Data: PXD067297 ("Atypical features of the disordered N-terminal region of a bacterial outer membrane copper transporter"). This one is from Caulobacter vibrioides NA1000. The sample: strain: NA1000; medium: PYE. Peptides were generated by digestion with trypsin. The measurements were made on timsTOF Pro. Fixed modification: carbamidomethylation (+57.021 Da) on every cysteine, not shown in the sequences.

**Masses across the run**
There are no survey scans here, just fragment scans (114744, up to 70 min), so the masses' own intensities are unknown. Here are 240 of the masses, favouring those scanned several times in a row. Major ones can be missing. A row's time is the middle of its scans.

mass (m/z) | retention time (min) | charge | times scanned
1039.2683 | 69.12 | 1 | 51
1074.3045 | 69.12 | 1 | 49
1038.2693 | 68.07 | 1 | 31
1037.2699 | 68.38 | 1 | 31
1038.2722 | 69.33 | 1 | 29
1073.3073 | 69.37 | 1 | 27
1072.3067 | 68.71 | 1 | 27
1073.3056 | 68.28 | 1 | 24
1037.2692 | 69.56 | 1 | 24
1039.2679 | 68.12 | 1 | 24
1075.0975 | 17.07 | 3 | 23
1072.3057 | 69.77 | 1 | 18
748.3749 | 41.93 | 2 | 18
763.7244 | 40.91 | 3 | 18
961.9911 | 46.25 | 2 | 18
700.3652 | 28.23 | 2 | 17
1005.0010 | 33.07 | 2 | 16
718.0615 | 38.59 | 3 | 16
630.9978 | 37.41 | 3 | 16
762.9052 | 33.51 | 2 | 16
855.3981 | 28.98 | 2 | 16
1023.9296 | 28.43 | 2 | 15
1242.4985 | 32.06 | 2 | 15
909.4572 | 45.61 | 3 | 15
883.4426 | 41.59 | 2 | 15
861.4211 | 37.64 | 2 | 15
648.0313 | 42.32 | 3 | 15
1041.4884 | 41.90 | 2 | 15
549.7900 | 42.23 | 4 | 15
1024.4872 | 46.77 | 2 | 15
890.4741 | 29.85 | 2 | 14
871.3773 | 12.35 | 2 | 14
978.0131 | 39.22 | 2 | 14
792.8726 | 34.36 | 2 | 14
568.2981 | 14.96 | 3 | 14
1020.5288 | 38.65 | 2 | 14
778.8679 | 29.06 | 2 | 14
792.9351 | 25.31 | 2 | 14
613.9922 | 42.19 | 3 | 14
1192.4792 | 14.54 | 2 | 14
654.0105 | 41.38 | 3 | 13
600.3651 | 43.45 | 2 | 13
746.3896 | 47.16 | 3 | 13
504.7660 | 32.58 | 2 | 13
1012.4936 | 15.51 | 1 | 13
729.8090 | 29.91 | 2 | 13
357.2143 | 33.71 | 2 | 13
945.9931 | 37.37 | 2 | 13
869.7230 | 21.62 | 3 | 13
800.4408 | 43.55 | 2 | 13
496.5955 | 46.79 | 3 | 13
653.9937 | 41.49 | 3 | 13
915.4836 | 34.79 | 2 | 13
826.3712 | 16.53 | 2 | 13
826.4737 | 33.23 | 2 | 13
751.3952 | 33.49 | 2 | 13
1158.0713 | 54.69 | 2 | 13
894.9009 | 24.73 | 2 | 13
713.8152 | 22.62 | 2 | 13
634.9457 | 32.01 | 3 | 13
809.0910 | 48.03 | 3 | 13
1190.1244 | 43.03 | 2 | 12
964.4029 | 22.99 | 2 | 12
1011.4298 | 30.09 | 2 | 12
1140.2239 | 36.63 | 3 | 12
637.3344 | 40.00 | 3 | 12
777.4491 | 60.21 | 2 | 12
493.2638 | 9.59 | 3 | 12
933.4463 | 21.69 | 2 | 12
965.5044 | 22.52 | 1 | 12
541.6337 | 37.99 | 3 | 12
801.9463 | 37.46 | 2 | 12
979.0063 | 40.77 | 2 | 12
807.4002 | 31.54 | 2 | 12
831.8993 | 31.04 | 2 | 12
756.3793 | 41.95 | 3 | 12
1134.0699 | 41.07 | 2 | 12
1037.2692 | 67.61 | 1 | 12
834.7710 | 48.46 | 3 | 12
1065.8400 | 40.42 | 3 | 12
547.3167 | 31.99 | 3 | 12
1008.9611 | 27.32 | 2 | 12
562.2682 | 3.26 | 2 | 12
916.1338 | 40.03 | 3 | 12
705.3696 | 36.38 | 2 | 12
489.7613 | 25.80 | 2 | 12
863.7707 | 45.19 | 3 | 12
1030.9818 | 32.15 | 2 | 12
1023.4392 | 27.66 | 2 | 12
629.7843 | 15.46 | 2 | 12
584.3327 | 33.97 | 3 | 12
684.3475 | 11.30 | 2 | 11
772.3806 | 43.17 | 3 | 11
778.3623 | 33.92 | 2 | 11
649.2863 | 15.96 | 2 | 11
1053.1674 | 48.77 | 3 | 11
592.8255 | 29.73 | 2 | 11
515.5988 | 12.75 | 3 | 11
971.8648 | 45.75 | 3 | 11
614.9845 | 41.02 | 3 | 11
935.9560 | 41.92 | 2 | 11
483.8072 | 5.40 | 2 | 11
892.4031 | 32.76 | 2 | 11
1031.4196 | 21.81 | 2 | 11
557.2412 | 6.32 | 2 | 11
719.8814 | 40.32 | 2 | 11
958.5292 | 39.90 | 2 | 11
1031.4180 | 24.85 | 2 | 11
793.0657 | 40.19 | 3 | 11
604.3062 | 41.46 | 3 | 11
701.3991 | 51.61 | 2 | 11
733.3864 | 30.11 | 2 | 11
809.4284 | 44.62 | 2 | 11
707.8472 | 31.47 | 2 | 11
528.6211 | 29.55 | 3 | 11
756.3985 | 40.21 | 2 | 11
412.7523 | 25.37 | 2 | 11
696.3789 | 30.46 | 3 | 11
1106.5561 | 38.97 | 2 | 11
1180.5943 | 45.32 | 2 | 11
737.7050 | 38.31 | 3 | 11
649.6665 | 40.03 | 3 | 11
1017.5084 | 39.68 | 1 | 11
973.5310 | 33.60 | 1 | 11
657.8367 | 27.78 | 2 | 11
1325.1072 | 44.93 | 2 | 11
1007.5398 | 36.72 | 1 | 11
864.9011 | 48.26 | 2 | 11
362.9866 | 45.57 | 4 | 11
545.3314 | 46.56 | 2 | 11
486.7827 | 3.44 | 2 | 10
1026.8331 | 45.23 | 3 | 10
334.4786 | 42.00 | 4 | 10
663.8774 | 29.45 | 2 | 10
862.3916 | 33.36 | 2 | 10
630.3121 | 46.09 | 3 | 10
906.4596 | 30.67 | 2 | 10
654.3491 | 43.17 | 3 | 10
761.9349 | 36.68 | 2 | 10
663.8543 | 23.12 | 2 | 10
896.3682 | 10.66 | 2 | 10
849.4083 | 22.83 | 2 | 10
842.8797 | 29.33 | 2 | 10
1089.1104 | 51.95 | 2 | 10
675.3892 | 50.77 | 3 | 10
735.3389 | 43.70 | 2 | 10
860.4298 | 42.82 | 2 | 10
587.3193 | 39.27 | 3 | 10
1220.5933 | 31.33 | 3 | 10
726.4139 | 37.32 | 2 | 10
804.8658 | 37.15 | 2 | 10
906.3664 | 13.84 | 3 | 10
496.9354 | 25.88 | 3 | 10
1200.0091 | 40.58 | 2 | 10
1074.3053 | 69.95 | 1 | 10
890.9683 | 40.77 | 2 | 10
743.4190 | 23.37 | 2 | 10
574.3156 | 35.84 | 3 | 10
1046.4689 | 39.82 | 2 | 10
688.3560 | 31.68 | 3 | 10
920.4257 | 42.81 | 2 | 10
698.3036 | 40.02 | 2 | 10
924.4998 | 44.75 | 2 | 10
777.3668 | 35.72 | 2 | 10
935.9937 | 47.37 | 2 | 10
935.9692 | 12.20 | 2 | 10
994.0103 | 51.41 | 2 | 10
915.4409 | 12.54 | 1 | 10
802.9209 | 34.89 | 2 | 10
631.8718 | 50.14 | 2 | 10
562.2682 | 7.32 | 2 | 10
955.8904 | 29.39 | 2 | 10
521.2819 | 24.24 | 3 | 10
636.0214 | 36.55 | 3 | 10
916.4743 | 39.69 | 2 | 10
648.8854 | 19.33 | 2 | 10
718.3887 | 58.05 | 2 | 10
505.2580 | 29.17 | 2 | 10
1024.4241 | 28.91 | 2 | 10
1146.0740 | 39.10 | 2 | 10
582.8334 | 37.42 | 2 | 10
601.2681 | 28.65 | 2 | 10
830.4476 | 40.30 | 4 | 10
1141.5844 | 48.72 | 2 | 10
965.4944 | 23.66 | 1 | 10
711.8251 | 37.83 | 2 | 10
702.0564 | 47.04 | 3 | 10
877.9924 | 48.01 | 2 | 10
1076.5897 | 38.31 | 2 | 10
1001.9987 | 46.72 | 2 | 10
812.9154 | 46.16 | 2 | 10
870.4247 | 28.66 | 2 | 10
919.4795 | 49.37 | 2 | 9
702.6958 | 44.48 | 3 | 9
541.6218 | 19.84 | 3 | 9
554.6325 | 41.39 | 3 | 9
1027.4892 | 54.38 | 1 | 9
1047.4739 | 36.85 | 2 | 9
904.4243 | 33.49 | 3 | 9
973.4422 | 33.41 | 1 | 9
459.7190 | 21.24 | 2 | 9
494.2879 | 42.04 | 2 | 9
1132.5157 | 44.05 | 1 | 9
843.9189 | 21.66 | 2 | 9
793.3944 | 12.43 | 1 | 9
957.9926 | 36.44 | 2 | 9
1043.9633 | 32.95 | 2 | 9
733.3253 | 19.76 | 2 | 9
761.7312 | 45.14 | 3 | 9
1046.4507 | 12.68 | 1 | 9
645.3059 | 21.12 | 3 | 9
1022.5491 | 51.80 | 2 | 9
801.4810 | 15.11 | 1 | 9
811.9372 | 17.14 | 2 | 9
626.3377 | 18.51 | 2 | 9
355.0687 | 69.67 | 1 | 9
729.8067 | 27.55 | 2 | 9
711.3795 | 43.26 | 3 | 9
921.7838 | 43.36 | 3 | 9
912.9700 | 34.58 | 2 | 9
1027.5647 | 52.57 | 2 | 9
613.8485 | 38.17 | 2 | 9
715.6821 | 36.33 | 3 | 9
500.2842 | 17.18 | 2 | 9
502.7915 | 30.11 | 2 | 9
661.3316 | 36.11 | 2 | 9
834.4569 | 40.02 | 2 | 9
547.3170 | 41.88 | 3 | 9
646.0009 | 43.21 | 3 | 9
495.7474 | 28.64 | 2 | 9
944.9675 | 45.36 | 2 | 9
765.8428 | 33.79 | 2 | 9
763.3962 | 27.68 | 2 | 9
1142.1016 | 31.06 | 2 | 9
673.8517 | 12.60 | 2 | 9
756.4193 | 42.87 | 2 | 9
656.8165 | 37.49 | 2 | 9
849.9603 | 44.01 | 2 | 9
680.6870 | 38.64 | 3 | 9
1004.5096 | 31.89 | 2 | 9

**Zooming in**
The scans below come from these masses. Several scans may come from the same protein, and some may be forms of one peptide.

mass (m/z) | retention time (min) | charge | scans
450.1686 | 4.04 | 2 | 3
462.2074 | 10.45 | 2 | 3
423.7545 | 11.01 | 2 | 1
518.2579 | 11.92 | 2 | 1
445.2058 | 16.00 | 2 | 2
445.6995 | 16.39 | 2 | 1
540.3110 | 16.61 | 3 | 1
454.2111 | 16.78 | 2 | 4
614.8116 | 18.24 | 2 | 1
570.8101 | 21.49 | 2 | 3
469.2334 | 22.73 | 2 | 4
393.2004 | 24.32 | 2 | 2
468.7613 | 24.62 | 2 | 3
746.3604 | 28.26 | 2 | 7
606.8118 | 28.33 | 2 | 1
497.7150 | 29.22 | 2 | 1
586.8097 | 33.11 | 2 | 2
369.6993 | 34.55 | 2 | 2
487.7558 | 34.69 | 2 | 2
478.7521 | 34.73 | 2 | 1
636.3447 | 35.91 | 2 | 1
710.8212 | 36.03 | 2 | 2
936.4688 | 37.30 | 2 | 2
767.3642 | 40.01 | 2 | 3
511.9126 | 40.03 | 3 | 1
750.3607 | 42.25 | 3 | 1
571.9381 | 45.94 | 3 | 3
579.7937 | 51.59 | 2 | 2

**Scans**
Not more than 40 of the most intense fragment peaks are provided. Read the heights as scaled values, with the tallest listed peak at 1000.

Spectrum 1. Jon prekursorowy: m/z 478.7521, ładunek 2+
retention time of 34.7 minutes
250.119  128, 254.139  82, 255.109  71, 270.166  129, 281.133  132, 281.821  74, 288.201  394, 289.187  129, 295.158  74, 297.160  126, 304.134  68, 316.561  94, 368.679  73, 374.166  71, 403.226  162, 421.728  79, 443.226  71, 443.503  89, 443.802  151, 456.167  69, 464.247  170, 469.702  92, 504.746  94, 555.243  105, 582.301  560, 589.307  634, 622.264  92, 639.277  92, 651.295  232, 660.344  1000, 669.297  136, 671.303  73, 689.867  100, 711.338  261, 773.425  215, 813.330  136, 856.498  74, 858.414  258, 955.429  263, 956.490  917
Leading candidate: GS(-h2o)GIAWDLR
P(correct): 85%
From: NADH-quinone oxidoreductase subunit D (nuoD, Q9A6X4)
Annotation: 288.201 = y2, 295.158 = y4(2+), 297.160 = b4, 403.226 = y3, 589.307 = y4, 651.295 = b7-H2O, 660.344 = y5, 669.297 = b7, 773.425 = y6, 956.490 = p

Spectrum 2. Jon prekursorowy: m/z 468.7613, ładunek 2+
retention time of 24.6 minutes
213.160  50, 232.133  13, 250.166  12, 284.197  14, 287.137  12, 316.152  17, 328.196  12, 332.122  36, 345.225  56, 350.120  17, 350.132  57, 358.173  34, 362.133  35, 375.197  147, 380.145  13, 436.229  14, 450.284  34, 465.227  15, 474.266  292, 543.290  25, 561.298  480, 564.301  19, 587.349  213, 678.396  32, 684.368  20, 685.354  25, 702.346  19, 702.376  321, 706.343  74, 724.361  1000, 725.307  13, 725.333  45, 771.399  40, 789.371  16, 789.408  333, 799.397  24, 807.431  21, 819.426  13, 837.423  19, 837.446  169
Leading candidate: VLYSEIGR
P(correct): 99%
From: NADH-quinone oxidoreductase subunit D (nuoD, Q9A6X4)
Annotation: 213.160 = b2, 328.196 = y3-NH3, 345.225 = y3, 362.133 = int YSE-H2O, 380.145 = int YSE, 474.266 = y4, 543.290 = y5-H2O, 561.298 = y5, 724.361 = y6, 837.446 = y7
Further peaks fit a co-eluting peptide: FSDLVAER (2+, m/z 468.74): 350.132 = b3, 375.197 = y3, 587.349 = y5, 702.376 = y6, 789.408 = y7

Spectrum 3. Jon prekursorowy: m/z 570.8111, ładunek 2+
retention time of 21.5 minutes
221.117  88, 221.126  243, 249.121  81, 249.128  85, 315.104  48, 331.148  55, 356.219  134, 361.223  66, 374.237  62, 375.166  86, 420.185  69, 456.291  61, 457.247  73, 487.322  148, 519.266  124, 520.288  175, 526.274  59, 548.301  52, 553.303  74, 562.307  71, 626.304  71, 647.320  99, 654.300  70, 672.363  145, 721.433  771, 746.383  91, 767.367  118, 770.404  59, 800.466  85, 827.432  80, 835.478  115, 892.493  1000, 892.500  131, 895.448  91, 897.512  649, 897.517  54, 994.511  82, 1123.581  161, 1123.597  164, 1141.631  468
Leading candidate: TFGNPHIQVK
P(correct): 99%
From: DUF3126 domain-containing protein (CCNA_02732, A0A0H3C9V5)
Annotation: 221.126 = a2, 249.121 = b2, 361.223 = y6(2+), 374.237 = y3, 420.185 = b4, 487.322 = y4, 520.288 = y9(2+), 562.307 = p-NH3(2+), 626.304 = a6, 654.300 = b6, 721.433 = y6, 835.478 = y7, 892.500 = y8, 895.448 = b8, 994.511 = b9

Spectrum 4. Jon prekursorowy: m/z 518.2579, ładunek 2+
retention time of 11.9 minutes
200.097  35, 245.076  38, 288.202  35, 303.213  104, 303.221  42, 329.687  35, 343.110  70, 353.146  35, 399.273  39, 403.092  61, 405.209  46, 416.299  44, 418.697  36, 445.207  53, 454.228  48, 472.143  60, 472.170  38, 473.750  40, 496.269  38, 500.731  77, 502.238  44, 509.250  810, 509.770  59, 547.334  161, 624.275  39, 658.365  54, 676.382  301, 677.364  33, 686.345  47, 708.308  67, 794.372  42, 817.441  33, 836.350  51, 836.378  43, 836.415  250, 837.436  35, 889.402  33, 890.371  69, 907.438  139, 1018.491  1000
Leading candidate: QACEMLRK
P(correct): 99%
From: NADH-quinone oxidoreductase subunit D (nuoD, Q9A6X4)
Annotation: 303.213 = y2, 329.687 = y5-H2O(2+), 343.110 = b3-NH3, 399.273 = y3-NH3, 416.299 = y3, 445.207 = b7(2+), 454.228 = y7(2+), 472.143 = b4-NH3, 509.250 = p-H2O(2+), 547.334 = y4, 658.365 = y5-H2O, 676.382 = y5, 836.415 = y6, 889.402 = b7, 907.438 = y7

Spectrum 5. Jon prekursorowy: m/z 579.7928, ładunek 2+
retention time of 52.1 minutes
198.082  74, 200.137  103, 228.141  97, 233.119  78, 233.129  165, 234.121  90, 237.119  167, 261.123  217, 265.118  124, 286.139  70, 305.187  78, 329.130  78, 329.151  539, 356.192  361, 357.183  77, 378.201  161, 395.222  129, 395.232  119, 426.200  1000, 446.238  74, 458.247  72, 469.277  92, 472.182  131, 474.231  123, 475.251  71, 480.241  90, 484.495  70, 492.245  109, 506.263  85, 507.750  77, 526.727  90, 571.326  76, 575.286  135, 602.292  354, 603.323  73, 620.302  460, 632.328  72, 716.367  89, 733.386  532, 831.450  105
Leading candidate: TYLQNIPYF
P(correct): 99%
From: NADH-quinone oxidoreductase subunit D (nuoD, Q9A6X4)
Annotation: 233.129 = int PY-CO, 261.123 = int PY, 265.118 = b2, 329.151 = y2, 356.192 = int LQN, 378.201 = b3, 426.200 = y3, 469.277 = int LQNI, 506.263 = b4, 602.292 = b5-H2O, 620.302 = b5, 733.386 = b6

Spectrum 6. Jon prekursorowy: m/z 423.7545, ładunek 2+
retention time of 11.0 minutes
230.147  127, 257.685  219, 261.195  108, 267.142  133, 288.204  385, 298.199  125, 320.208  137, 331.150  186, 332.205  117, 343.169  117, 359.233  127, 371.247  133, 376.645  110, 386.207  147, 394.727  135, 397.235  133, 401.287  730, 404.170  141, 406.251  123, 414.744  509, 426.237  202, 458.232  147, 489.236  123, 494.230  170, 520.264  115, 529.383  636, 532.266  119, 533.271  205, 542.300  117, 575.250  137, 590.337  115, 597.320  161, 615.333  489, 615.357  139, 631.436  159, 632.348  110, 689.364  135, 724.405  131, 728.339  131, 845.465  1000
Leading candidate: ESTKIIR
P(correct): 65%
From: NADH-quinone oxidoreductase subunit D (nuoD, Q9A6X4), if the peptide is right
Annotation: 288.204 = y2, 359.233 = y6(2+), 401.287 = y3, 414.744 = p-H2O(2+), 529.383 = y4

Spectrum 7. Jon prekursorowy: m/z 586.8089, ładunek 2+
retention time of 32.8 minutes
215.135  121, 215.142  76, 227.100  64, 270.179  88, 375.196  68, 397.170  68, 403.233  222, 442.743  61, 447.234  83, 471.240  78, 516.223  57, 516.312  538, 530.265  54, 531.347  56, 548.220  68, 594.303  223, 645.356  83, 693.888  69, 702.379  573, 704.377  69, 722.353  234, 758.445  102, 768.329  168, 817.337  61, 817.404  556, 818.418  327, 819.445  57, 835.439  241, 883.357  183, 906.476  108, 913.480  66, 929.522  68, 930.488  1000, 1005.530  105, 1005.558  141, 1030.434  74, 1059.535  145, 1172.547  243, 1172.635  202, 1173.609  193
Leading candidate: LELDGEIVER
P(correct): 99%
From: NADH-quinone oxidoreductase subunit D (nuoD, Q9A6X4)
Annotation: 215.142 = a2, 403.233 = y3, 471.240 = b4, 516.312 = y4, 530.265 = y9(2+), 645.356 = y5, 702.379 = y6, 817.404 = y7, 913.480 = y8-NH3, 930.488 = y8, 1059.535 = y9

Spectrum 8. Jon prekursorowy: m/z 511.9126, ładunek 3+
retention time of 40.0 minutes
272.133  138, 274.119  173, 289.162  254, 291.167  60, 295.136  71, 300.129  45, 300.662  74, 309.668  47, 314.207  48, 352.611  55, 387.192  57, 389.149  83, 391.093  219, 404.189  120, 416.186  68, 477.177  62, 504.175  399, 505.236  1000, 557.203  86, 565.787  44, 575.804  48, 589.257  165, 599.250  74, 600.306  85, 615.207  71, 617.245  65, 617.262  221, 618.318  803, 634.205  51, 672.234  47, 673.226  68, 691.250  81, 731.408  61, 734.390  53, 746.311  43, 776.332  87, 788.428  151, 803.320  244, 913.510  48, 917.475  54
Leading candidate: ICDDIEGLITDNR
P(correct): 99%
From: NADH-quinone oxidoreductase subunit D (nuoD, Q9A6X4)
Annotation: 272.133 = y2-NH3, 274.119 = b2, 289.162 = y2, 300.662 = y5-H2O(2+), 309.668 = y5(2+), 389.149 = b3, 391.093 = int CDD, 404.189 = y3, 504.175 = b4, 505.236 = y4, 599.250 = b5-H2O, 600.306 = y5-H2O, 617.262 = b5, 618.318 = y5, 731.408 = y6, 746.311 = b6, 788.428 = y7, 803.320 = b7, 917.475 = y8

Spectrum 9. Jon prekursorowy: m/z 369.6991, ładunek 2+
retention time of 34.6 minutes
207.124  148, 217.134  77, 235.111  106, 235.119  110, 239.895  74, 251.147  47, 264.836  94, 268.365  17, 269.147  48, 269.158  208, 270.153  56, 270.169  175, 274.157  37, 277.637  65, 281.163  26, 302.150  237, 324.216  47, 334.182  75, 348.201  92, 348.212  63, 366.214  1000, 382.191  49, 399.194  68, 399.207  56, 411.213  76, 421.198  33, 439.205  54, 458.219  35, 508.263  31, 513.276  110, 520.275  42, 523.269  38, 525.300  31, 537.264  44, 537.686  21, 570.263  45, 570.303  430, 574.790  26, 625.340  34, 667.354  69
Leading candidate: APGFPHL
P(correct): 99%
From: NADH-quinone oxidoreductase subunit D (nuoD, Q9A6X4)
Annotation: 207.124 = int PH-CO, 235.119 = int PH, 269.158 = y2, 302.150 = int PGF, 334.182 = y6(2+), 348.201 = y3-H2O, 366.214 = y3, 439.205 = int GFPH, 513.276 = y4, 570.303 = y5, 667.354 = y6

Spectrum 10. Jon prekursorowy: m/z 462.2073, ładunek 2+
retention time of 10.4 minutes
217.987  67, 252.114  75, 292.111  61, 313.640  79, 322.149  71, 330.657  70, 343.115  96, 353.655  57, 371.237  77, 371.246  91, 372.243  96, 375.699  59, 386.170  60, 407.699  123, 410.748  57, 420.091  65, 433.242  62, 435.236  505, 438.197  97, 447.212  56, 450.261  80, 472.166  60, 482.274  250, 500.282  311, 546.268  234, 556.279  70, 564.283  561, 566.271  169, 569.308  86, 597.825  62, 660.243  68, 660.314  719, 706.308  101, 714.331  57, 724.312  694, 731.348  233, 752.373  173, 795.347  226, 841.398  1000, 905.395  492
Relative to scan 4, this peptide measures about 112.10 Da lighter. Shifted by that mass: that scan's y4 to 435.236 (y3 here), y5 to 564.283 (y4 here), y6 to 724.312 (y5 here), y7 to 795.347 (y6 here).
Leading candidate: QACEM(ox)LR
P(correct): 99%
From: NADH-quinone oxidoreductase subunit D (nuoD, Q9A6X4)
Annotation: 353.655 = y5-H2O(2+), 435.236 = y3, 500.282 = y4-CH4SO, 546.268 = y4-H2O, 564.283 = y4, 660.314 = y5-CH4SO, 706.308 = y5-H2O, 724.312 = y5, 731.348 = y6-CH4SO, 795.347 = y6

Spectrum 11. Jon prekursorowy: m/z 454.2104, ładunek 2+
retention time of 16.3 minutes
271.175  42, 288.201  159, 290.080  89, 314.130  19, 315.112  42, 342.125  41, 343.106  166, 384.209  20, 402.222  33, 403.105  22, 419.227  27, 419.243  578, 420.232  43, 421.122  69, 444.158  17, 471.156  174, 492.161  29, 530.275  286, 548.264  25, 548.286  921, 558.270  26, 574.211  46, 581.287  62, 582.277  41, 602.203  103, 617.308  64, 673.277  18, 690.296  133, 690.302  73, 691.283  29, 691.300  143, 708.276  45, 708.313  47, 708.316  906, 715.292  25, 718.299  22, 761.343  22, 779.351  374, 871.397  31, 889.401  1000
Against scan 10, the neutral mass is about 15.99 Da lighter. Shifted by that mass: scan 10's y3 to 419.243, y4 to 548.286, y5 to 708.316, y6 to 779.351.
Leading candidate: QACEMLR
P(correct): 99%
From: NADH-quinone oxidoreductase subunit D (nuoD, Q9A6X4)
Annotation: 271.175 = y2-NH3, 288.201 = y2, 290.080 = int CE, 342.125 = b3-H2O, 343.106 = b3-NH3, 419.243 = y3, 421.122 = int CEM, 492.161 = int ACEM, 530.275 = y4-H2O, 548.286 = y4, 602.203 = b5-H2O, 690.302 = y5-H2O, 691.283 = y5-NH3, 708.316 = y5, 715.292 = b6-H2O, 761.343 = y6-H2O, 779.351 = y6

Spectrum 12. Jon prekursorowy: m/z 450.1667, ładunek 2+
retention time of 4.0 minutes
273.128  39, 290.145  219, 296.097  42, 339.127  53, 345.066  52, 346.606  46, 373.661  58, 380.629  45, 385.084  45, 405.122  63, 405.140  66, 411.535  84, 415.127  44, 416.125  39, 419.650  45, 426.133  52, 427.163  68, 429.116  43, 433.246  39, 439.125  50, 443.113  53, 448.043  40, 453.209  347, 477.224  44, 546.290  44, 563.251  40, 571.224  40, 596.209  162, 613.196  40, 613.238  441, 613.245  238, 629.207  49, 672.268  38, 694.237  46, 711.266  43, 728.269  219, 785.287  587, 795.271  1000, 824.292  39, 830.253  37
Leading candidate: NGDCYDR
P(correct): 99%
From: NADH-quinone oxidoreductase subunit D (nuoD, Q9A6X4)
Annotation: 290.145 = y2, 429.116 = b4-H2O, 439.125 = int DCY, 453.209 = y3, 596.209 = y4-NH3, 613.238 = y4, 728.269 = y5, 785.287 = y6

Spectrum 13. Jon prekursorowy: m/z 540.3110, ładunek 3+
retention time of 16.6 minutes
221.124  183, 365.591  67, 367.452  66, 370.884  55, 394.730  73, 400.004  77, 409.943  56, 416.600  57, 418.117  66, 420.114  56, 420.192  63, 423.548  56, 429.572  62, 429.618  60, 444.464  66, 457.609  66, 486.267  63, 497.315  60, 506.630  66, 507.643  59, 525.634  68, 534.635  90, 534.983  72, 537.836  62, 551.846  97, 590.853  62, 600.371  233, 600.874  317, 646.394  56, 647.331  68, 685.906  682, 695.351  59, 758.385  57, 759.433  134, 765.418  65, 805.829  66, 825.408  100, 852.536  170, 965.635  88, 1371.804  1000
Relative to scan 3, the neutral mass is about 478.30 Da heavier. The peaks in common include scan 3's b4. Moved by the same mass, divided by the ion's charge: scan 3's y3 to 852.536 (y7 here), y4 to 965.635 (y8 here), y6(2+) to 600.371 (y10(2+) here), y9(2+) to 759.433 (y13(2+) here).
Leading candidate: TFGNPHIQVKPRPK
P(correct): 99%
From: DUF3126 domain-containing protein (CCNA_02732, A0A0H3C9V5)
Annotation: 420.192 = b4, 497.315 = y4, 506.630 = y13(3+), 534.635 = p-NH3(3+), 551.846 = y9(2+), 600.371 = y10(2+), 600.874 = y10(2+)+i, 685.906 = y12(2+), 759.433 = y13(2+), 852.536 = y7, 965.635 = y8

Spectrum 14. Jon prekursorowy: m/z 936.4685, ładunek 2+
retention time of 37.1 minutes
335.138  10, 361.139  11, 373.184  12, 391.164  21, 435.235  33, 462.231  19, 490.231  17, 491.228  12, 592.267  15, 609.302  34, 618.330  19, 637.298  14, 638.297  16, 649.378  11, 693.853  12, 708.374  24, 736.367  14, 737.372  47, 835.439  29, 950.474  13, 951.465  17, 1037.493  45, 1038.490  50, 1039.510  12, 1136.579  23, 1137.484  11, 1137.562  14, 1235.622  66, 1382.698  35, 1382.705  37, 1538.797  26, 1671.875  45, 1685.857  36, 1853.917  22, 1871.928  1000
Leading candidate: GEFGVFVVSDGTNKPYR
P(correct): 99%
From: NADH-quinone oxidoreductase subunit D (nuoD, Q9A6X4)
Annotation: 361.139 = int SDGT, 391.164 = b4, 435.235 = y3, 462.231 = a5, 490.231 = b5, 609.302 = a6, 618.330 = y11(2+), 637.298 = b6, 708.374 = a7, 736.367 = b7, 835.439 = b8, 950.474 = y8, 1037.493 = b10, 1038.490 = b10+i, 1136.579 = y10, 1235.622 = y11, 1382.705 = y12, 1538.797 = y14, 1685.857 = y15, 1871.928 = p

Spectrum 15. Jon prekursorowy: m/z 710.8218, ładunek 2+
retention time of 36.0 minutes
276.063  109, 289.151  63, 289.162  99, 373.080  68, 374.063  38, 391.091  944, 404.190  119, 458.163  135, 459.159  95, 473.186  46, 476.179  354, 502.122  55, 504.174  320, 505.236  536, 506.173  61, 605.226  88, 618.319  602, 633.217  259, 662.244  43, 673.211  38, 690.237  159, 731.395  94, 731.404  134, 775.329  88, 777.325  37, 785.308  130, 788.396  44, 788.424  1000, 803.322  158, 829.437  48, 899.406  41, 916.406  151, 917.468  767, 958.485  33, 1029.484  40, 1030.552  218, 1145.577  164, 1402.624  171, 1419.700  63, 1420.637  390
Against scan 8, this peptide measures about 113.09 Da lighter. Recurring here: that scan's y2, y3, y4, y5, y6, y7 and y8. Moved by the same mass: scan 8's b3 to 276.063 (b2 here), b4 to 391.091 (b3 here), b5 to 504.174 (b4 here), b6 to 633.217 (b5 here), b7 to 690.237 (b6 here).
Leading candidate: CDDIEGLITDNR
P(correct): 99%
From: NADH-quinone oxidoreductase subunit D (nuoD, Q9A6X4)
Annotation: 276.063 = b2, 289.162 = y2, 373.080 = b3-H2O, 391.091 = b3, 404.190 = y3, 473.186 = int DDIE, 476.179 = a4, 504.174 = b4, 505.236 = y4, 605.226 = a5, 618.319 = y5, 633.217 = b5, 662.244 = a6, 690.237 = b6, 731.404 = y6, 775.329 = a7, 785.308 = b7-H2O, 788.424 = y7, 803.322 = b7, 916.406 = b8, 917.468 = y8, 1030.552 = y9, 1145.577 = y10, 1420.637 = p

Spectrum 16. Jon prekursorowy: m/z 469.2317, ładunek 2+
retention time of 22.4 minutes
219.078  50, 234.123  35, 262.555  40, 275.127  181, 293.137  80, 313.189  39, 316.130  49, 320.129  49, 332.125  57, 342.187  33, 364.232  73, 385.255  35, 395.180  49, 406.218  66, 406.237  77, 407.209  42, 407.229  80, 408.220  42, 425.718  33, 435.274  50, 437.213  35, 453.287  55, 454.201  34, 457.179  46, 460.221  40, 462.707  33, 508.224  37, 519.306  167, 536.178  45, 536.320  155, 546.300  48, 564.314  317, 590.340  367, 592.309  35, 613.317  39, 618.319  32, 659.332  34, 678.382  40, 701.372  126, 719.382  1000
Leading candidate: SMEALIHH
P(correct): 99%
From: NADH-quinone oxidoreductase subunit D (nuoD, Q9A6X4)
Annotation: 219.078 = b2, 275.127 = y2-H2O, 293.137 = y2, 320.129 = a3, 332.125 = int MEA, 364.232 = int LIH, 406.218 = y3, 425.718 = y7(2+), 435.274 = int ALIH, 460.221 = p-H2O(2+), 519.306 = y4, 590.340 = y5, 701.372 = y6-H2O, 719.382 = y6

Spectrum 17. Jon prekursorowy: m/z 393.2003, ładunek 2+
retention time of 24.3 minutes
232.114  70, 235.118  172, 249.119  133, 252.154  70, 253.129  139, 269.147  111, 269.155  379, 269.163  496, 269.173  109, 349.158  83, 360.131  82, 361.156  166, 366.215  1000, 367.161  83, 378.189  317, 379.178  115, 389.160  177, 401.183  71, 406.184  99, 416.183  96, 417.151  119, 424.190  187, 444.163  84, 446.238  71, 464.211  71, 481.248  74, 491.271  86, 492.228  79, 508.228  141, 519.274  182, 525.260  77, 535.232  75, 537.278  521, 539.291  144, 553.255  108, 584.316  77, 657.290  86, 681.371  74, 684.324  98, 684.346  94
Compared with scan 3, this peptide measures about 355.22 Da lighter. Recurring here: scan 3's b2. Shifted by that mass: scan 3's y6 to 366.215 (y3 here), y8 to 537.278 (y5 here).
Leading candidate: TFGNPHI
P(correct): 80%
From: DUF3126 domain-containing protein (CCNA_02732, A0A0H3C9V5), if the peptide is right
Annotation: 232.114 = y4-NH3(2+), 249.119 = b2, 269.147 = y5(2+), 269.163 = y2, 366.215 = y3, 406.184 = int GNPH, 537.278 = y5, 684.346 = y6

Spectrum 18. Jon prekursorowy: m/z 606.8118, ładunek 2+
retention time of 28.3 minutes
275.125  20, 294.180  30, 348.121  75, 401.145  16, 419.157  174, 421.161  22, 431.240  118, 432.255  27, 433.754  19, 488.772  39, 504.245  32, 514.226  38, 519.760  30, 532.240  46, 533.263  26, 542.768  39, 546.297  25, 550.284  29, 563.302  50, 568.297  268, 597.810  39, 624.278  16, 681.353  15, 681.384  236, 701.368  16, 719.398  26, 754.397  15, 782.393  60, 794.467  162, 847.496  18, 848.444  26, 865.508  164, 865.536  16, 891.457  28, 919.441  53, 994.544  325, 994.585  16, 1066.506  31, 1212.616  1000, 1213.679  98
Against scan 16, the neutral mass is about 275.16 Da heavier. Shifted by that mass: scan 16's y2 to 568.297 (y4 here), y3 to 681.384 (y5 here), y4 to 794.467 (y6 here), y5 to 865.508 (y7 here), y6 to 994.544 (y8 here).
Leading candidate: SMEALIHHFK
P(correct): 99%
From: NADH-quinone oxidoreductase subunit D (nuoD, Q9A6X4)
Annotation: 275.125 = int HH, 294.180 = y2, 348.121 = b3, 401.145 = b4-H2O, 419.157 = b4, 431.240 = y3, 488.772 = y8-H2O(2+), 504.245 = a5, 514.226 = b5-H2O, 532.240 = b5, 550.284 = y4-H2O, 563.302 = y9(2+), 568.297 = y4, 597.810 = p-H2O(2+), 681.384 = y5, 782.393 = b7, 794.467 = y6, 865.508 = y7, 919.441 = b8, 994.544 = y8, 1066.506 = b9, 1212.616 = p

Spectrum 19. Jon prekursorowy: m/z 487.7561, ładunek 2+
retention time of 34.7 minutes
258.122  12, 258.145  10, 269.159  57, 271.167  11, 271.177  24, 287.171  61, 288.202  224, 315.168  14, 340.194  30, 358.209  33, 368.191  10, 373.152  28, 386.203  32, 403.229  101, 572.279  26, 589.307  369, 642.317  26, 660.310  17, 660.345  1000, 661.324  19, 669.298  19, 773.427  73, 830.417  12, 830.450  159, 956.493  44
Relative to scan 1, this peptide measures about 18.01 Da heavier. Recurring here: scan 1's y2, y3, y4, y5 and y6. Shifted by that mass: that scan's b4 to 315.168.
Leading candidate: GSGIAWDLR
P(correct): 99%
From: NADH-quinone oxidoreductase subunit D (nuoD, Q9A6X4)
Annotation: 258.122 = int AW, 258.145 = int SGI, 271.177 = y2-NH3, 287.171 = a4, 288.202 = y2, 315.168 = b4, 358.209 = a5, 368.191 = b5-H2O, 373.152 = int AWD, 386.203 = b5, 403.229 = y3, 572.279 = b6, 589.307 = y4, 660.345 = y5, 669.298 = b7-H2O, 773.427 = y6, 830.450 = y7

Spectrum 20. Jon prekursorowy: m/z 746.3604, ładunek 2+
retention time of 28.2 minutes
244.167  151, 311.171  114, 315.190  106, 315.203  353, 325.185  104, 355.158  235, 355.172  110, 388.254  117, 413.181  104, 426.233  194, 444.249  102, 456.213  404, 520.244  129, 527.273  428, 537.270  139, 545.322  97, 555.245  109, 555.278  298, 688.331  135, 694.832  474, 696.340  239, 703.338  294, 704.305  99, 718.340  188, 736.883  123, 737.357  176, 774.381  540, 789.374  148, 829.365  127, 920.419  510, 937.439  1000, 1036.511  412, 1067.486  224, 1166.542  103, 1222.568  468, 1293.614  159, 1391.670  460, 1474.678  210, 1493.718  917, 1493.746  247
Leading candidate: TPAGEVYACVEAPK
P(correct): 99%
From: NADH-quinone oxidoreductase subunit D (nuoD, Q9A6X4)
Annotation: 244.167 = y2, 315.203 = y3, 355.158 = int PAGE, 426.233 = y4-H2O, 444.249 = y4, 456.213 = b5, 537.270 = b6-H2O, 555.278 = b6, 703.338 = y6, 718.340 = b7, 737.357 = p-H2O(2+), 774.381 = y7, 789.374 = b8, 920.419 = y8-NH3, 937.439 = y8, 1036.511 = y9, 1222.568 = y11, 1293.614 = y12

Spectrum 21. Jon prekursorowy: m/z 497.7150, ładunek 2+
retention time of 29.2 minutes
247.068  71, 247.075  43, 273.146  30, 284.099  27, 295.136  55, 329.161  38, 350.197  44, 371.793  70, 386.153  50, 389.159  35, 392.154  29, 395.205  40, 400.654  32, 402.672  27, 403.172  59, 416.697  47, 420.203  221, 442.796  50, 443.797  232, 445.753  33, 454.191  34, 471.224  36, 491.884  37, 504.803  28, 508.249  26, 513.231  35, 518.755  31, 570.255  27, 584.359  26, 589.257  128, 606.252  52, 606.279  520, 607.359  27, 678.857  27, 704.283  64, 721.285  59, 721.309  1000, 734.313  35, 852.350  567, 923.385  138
Leading candidate: AAMDWMNR
P(correct): 99%
From: NADH-quinone oxidoreductase subunit D (nuoD, Q9A6X4)
Annotation: 247.075 = int MD, 403.172 = y3-NH3, 420.203 = y3, 589.257 = y4-NH3, 606.279 = y4, 704.283 = y5-NH3, 721.309 = y5, 852.350 = y6, 923.385 = y7

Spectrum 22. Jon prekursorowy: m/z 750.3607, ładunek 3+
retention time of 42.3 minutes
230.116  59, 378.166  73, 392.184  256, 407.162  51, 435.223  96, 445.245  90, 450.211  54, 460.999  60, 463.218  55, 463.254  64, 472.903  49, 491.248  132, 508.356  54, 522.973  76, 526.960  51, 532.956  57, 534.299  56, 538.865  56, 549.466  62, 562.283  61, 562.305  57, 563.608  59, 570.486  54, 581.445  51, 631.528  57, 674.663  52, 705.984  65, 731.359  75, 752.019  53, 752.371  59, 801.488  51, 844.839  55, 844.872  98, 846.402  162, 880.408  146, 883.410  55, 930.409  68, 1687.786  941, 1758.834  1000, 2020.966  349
Leading candidate: LDYVAPMNQEHAFCLAIEK
P(correct): 60%
From: NADH-quinone oxidoreductase subunit D (nuoD, Q9A6X4), if the peptide is right
Annotation: 378.166 = int DYV, 392.184 = b3, 463.254 = a4, 491.248 = b4, 562.283 = b5, 1687.786 = y14, 1758.834 = y15, 2020.966 = y17

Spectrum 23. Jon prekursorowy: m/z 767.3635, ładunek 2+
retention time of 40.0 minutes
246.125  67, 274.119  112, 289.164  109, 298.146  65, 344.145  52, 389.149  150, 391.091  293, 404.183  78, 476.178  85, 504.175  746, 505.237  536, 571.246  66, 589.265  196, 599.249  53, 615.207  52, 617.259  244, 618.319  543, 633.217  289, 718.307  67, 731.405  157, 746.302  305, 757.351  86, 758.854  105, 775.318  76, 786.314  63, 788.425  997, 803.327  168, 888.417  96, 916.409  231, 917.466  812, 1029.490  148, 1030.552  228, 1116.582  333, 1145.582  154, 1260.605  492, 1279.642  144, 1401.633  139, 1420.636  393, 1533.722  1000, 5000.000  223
Same neutral mass as scan 8, at another charge and at about the same time. The peaks in common include scan 8's b6, b7, y2, y4, y5, y6, y7 and y8.
Leading candidate: ICDDIEGLITDNR
P(correct): 99%
From: NADH-quinone oxidoreductase subunit D (nuoD, Q9A6X4)
Annotation: 246.125 = a2, 274.119 = b2, 289.164 = y2, 344.145 = int DDI, 389.149 = b3, 391.091 = int CDD, 476.178 = a4, 504.175 = b4, 505.237 = y4, 589.265 = a5, 599.249 = b5-H2O, 617.259 = b5, 618.319 = y5, 718.307 = a6, 731.405 = y6, 746.302 = b6, 758.854 = p-NH3(2+), 788.425 = y7, 803.327 = b7, 888.417 = a8, 916.409 = b8, 917.466 = y8, 1029.490 = b9, 1030.552 = y9, 1145.582 = y10, 1260.605 = y11, 1420.636 = y12, 1533.722 = p

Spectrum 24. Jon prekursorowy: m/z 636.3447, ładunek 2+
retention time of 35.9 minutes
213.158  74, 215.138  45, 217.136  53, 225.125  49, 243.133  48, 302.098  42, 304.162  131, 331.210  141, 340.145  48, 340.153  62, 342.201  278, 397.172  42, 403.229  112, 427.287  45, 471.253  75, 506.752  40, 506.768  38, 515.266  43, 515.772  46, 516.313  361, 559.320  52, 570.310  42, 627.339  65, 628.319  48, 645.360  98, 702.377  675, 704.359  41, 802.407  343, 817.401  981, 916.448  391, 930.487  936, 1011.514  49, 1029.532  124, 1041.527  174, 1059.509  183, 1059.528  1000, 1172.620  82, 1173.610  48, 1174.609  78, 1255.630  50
Relative to scan 7, this peptide measures about 99.07 Da heavier. The peaks in common include that scan's y3, y4, y5, y6, y7, y8 and y9. Shifted by that mass: scan 7's b4 to 570.310 (b5 here).
Leading candidate: VLELDGEIVER
P(correct): 99%
From: NADH-quinone oxidoreductase subunit D (nuoD, Q9A6X4)
Annotation: 213.158 = b2, 215.138 = int LE-CO, 225.125 = int LE-H2O, 243.133 = int LE, 302.098 = int DGE, 304.162 = y2, 342.201 = b3, 403.229 = y3, 516.313 = y4, 570.310 = b5, 627.339 = b6, 628.319 = y5-NH3, 645.360 = y5, 702.377 = y6, 817.401 = y7, 930.487 = y8, 1041.527 = y9-H2O, 1059.528 = y9, 1172.620 = y10

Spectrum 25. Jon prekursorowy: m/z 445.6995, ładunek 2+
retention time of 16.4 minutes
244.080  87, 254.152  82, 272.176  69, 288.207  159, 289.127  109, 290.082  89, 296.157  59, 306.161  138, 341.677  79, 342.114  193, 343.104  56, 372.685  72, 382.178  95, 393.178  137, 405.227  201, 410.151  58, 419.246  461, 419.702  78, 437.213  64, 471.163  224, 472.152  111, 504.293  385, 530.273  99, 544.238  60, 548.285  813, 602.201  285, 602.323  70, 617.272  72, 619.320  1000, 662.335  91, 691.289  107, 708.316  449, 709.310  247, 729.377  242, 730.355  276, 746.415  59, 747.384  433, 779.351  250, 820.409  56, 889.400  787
Against scan 11, the neutral mass is about 17.02 Da lighter. Recurring here: scan 11's y2, y3, y4, y5 and y6.
Leading candidate: (pyro)-QACEMLR
P(correct): 90%
From: NADH-quinone oxidoreductase subunit D (nuoD, Q9A6X4)
Annotation: 288.207 = y2, 343.104 = b3, 419.246 = y3, 472.152 = b4, 530.273 = y4-H2O, 548.285 = y4, 691.289 = y5-NH3, 708.316 = y5, 779.351 = y6
Further peaks fit a co-eluting peptide: AAQDVVMR (2+, m/z 445.23): 306.161 = y2, 405.227 = y3, 504.293 = y4, 619.320 = y5, 747.384 = y6

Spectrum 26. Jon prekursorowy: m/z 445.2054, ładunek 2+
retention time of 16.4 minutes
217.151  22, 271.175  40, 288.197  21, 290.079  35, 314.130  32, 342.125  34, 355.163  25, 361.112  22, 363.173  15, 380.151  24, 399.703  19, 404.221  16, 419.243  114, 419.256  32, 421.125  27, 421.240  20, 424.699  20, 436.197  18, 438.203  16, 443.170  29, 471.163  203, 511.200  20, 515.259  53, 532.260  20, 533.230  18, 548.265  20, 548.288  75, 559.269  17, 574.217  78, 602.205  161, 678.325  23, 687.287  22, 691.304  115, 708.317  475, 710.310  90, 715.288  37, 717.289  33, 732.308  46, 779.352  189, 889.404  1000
Leading candidate: no reliable match

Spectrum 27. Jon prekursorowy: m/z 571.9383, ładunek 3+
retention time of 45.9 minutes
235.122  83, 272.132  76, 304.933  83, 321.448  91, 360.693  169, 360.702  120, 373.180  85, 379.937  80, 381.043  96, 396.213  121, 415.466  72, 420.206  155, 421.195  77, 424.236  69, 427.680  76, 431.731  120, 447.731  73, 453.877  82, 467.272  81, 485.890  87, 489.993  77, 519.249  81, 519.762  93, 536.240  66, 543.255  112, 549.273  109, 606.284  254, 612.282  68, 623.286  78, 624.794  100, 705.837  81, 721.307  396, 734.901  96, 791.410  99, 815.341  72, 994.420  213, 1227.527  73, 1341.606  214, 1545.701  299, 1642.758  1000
Relative to scan 21, the neutral mass is about 719.38 Da heavier. The peaks in common include scan 21's y3, y4 and y5. Shifted by that mass: that scan's y7 to 1642.758 (y14 here).
Leading candidate: APGFPHLAAMDWMNR
P(correct): 99%
From: NADH-quinone oxidoreductase subunit D (nuoD, Q9A6X4)
Annotation: 272.132 = y2-NH3, 360.693 = b7(2+), 373.180 = b4, 396.213 = b8(2+), 420.206 = y3, 431.731 = b9(2+), 606.284 = y4, 721.307 = y5, 791.410 = b8, 994.420 = y8, 1227.527 = y10-NH3, 1341.606 = y11, 1545.701 = y13, 1642.758 = y14

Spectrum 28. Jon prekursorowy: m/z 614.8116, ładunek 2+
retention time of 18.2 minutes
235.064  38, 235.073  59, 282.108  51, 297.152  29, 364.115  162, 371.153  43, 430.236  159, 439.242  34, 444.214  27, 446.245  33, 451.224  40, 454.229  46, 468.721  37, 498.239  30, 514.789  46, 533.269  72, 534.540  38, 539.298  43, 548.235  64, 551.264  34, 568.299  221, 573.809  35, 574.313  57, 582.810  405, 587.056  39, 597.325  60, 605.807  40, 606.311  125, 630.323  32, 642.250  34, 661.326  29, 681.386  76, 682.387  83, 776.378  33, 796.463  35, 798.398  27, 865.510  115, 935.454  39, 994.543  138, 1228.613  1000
Compared with scan 18, this peptide measures about 16.00 Da heavier. Shared peaks include scan 18's y4, y5, y7 and y8. Shifted by that mass: that scan's b3 to 364.115, b5 to 548.235, b8 to 935.454.
Leading candidate: SM(ox)EALIHHFK
P(correct): 99%
From: NADH-quinone oxidoreductase subunit D (nuoD, Q9A6X4)
Annotation: 235.073 = b2, 364.115 = b3, 548.235 = b5, 551.264 = y4-NH3, 568.299 = y4, 582.810 = p-CH4SO(2+), 597.325 = b6-CH4SO, 605.807 = p-H2O(2+), 661.326 = b6, 681.386 = y5, 865.510 = y7, 935.454 = b8, 994.543 = y8, 1228.613 = p

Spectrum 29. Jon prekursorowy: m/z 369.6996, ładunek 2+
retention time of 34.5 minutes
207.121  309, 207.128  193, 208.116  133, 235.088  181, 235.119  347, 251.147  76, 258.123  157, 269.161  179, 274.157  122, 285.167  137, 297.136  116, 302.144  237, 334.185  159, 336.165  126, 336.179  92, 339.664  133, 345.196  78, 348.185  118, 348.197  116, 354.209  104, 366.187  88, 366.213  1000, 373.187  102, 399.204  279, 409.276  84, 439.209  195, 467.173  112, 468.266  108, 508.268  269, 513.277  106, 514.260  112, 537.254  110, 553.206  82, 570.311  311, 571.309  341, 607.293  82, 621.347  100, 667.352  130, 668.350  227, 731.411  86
Same precursor as scan 9 and at about the same time. Recurring here: scan 9's y2, y3, y4, y5, y6 and y6(2+).
Leading candidate: APGFPHL
P(correct): 99%
From: NADH-quinone oxidoreductase subunit D (nuoD, Q9A6X4)
Annotation: 269.161 = y2, 334.185 = y6(2+), 366.213 = y3, 373.187 = b4, 399.204 = int PGFP, 439.209 = int GFPH, 513.277 = y4, 570.311 = y5, 607.293 = b6, 667.352 = y6

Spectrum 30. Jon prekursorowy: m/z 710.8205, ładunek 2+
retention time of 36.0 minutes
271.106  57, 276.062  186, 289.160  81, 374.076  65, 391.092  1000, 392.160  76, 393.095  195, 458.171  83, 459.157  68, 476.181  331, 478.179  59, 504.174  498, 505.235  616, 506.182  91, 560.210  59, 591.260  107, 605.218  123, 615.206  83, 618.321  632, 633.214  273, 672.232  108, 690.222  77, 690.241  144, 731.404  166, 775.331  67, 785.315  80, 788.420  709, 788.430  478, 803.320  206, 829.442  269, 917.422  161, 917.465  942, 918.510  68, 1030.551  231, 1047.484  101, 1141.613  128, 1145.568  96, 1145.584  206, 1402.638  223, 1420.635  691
The same precursor as scan 15 and at about the same time. Recurring here: scan 15's y2, y4, y5, y6, y7, y8, y9 and y10.
Leading candidate: CDDIEGLITDNR
P(correct): 99%
From: NADH-quinone oxidoreductase subunit D (nuoD, Q9A6X4)
Annotation: 276.062 = b2, 289.160 = y2, 391.092 = b3, 476.181 = a4, 504.174 = b4, 505.235 = y4, 605.218 = a5, 615.206 = b5-H2O, 618.321 = y5, 633.214 = b5, 672.232 = b6-H2O, 690.241 = b6, 731.404 = y6, 775.331 = a7, 785.315 = b7-H2O, 788.430 = y7, 803.320 = b7, 917.465 = y8, 1030.551 = y9, 1145.584 = y10, 1420.635 = p

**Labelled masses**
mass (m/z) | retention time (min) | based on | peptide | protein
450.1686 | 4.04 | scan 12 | NGDCYDR | nuoD
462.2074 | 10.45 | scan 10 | QACEM(ox)LR | nuoD
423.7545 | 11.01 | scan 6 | ESTKIIR (uncertain) | nuoD, if the peptide is right
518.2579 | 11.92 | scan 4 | QACEMLRK | nuoD
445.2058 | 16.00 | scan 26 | not assigned | -
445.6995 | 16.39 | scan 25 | (pyro)-QACEMLR | nuoD
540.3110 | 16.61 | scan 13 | TFGNPHIQVKPRPK | DUF3126 domain-containing protein (A0A0H3C9V5)
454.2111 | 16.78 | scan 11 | QACEMLR | nuoD
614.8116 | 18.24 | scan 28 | SM(ox)EALIHHFK | nuoD
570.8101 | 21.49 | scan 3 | TFGNPHIQVK | DUF3126 domain-containing protein (A0A0H3C9V5)
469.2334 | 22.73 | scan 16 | SMEALIHH | nuoD
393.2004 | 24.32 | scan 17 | TFGNPHI (uncertain) | DUF3126 domain-containing protein (A0A0H3C9V5), if the peptide is right
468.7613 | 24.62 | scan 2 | VLYSEIGR | nuoD
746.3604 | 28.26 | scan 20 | TPAGEVYACVEAPK | nuoD
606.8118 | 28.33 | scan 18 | SMEALIHHFK | nuoD
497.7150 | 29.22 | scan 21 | AAMDWMNR | nuoD
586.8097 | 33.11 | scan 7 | LELDGEIVER | nuoD
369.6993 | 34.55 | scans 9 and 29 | APGFPHL | nuoD
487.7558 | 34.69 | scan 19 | GSGIAWDLR | nuoD
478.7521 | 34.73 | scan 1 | GS(-h2o)GIAWDLR | nuoD
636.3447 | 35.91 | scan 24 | VLELDGEIVER | nuoD
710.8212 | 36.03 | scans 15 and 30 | CDDIEGLITDNR | nuoD
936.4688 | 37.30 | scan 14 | GEFGVFVVSDGTNKPYR | nuoD
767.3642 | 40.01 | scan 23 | ICDDIEGLITDNR | nuoD
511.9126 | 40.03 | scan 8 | ICDDIEGLITDNR | nuoD
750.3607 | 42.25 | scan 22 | LDYVAPMNQEHAFCLAIEK (uncertain) | nuoD, if the peptide is right
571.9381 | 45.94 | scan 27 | APGFPHLAAMDWMNR | nuoD
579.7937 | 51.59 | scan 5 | TYLQNIPYF | nuoD

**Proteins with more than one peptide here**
- Scans 1, 2, 4, 5, 7, 8, 9, 10, 11, 12, 14, 15, 16, 18, 19, 20, 21, 23, 24, 25, 27, 28, 29 and 30: 17 peptides of NADH-quinone oxidoreductase subunit D (nuoD, Q9A6X4). These scans cover residues 31-41, 61-69, 105-112, 187-199, 228-236, 256-262, 279-286, 309-318, 326-356 and 361-375 of its 398 residues. Scans 6 and 22 may belong here too.
- Scans 3 and 13: 2 peptides of DUF3126 domain-containing protein (CCNA_02732, A0A0H3C9V5). These scans cover residues 16-29 of its 68 residues. Scan 17 may belong here too.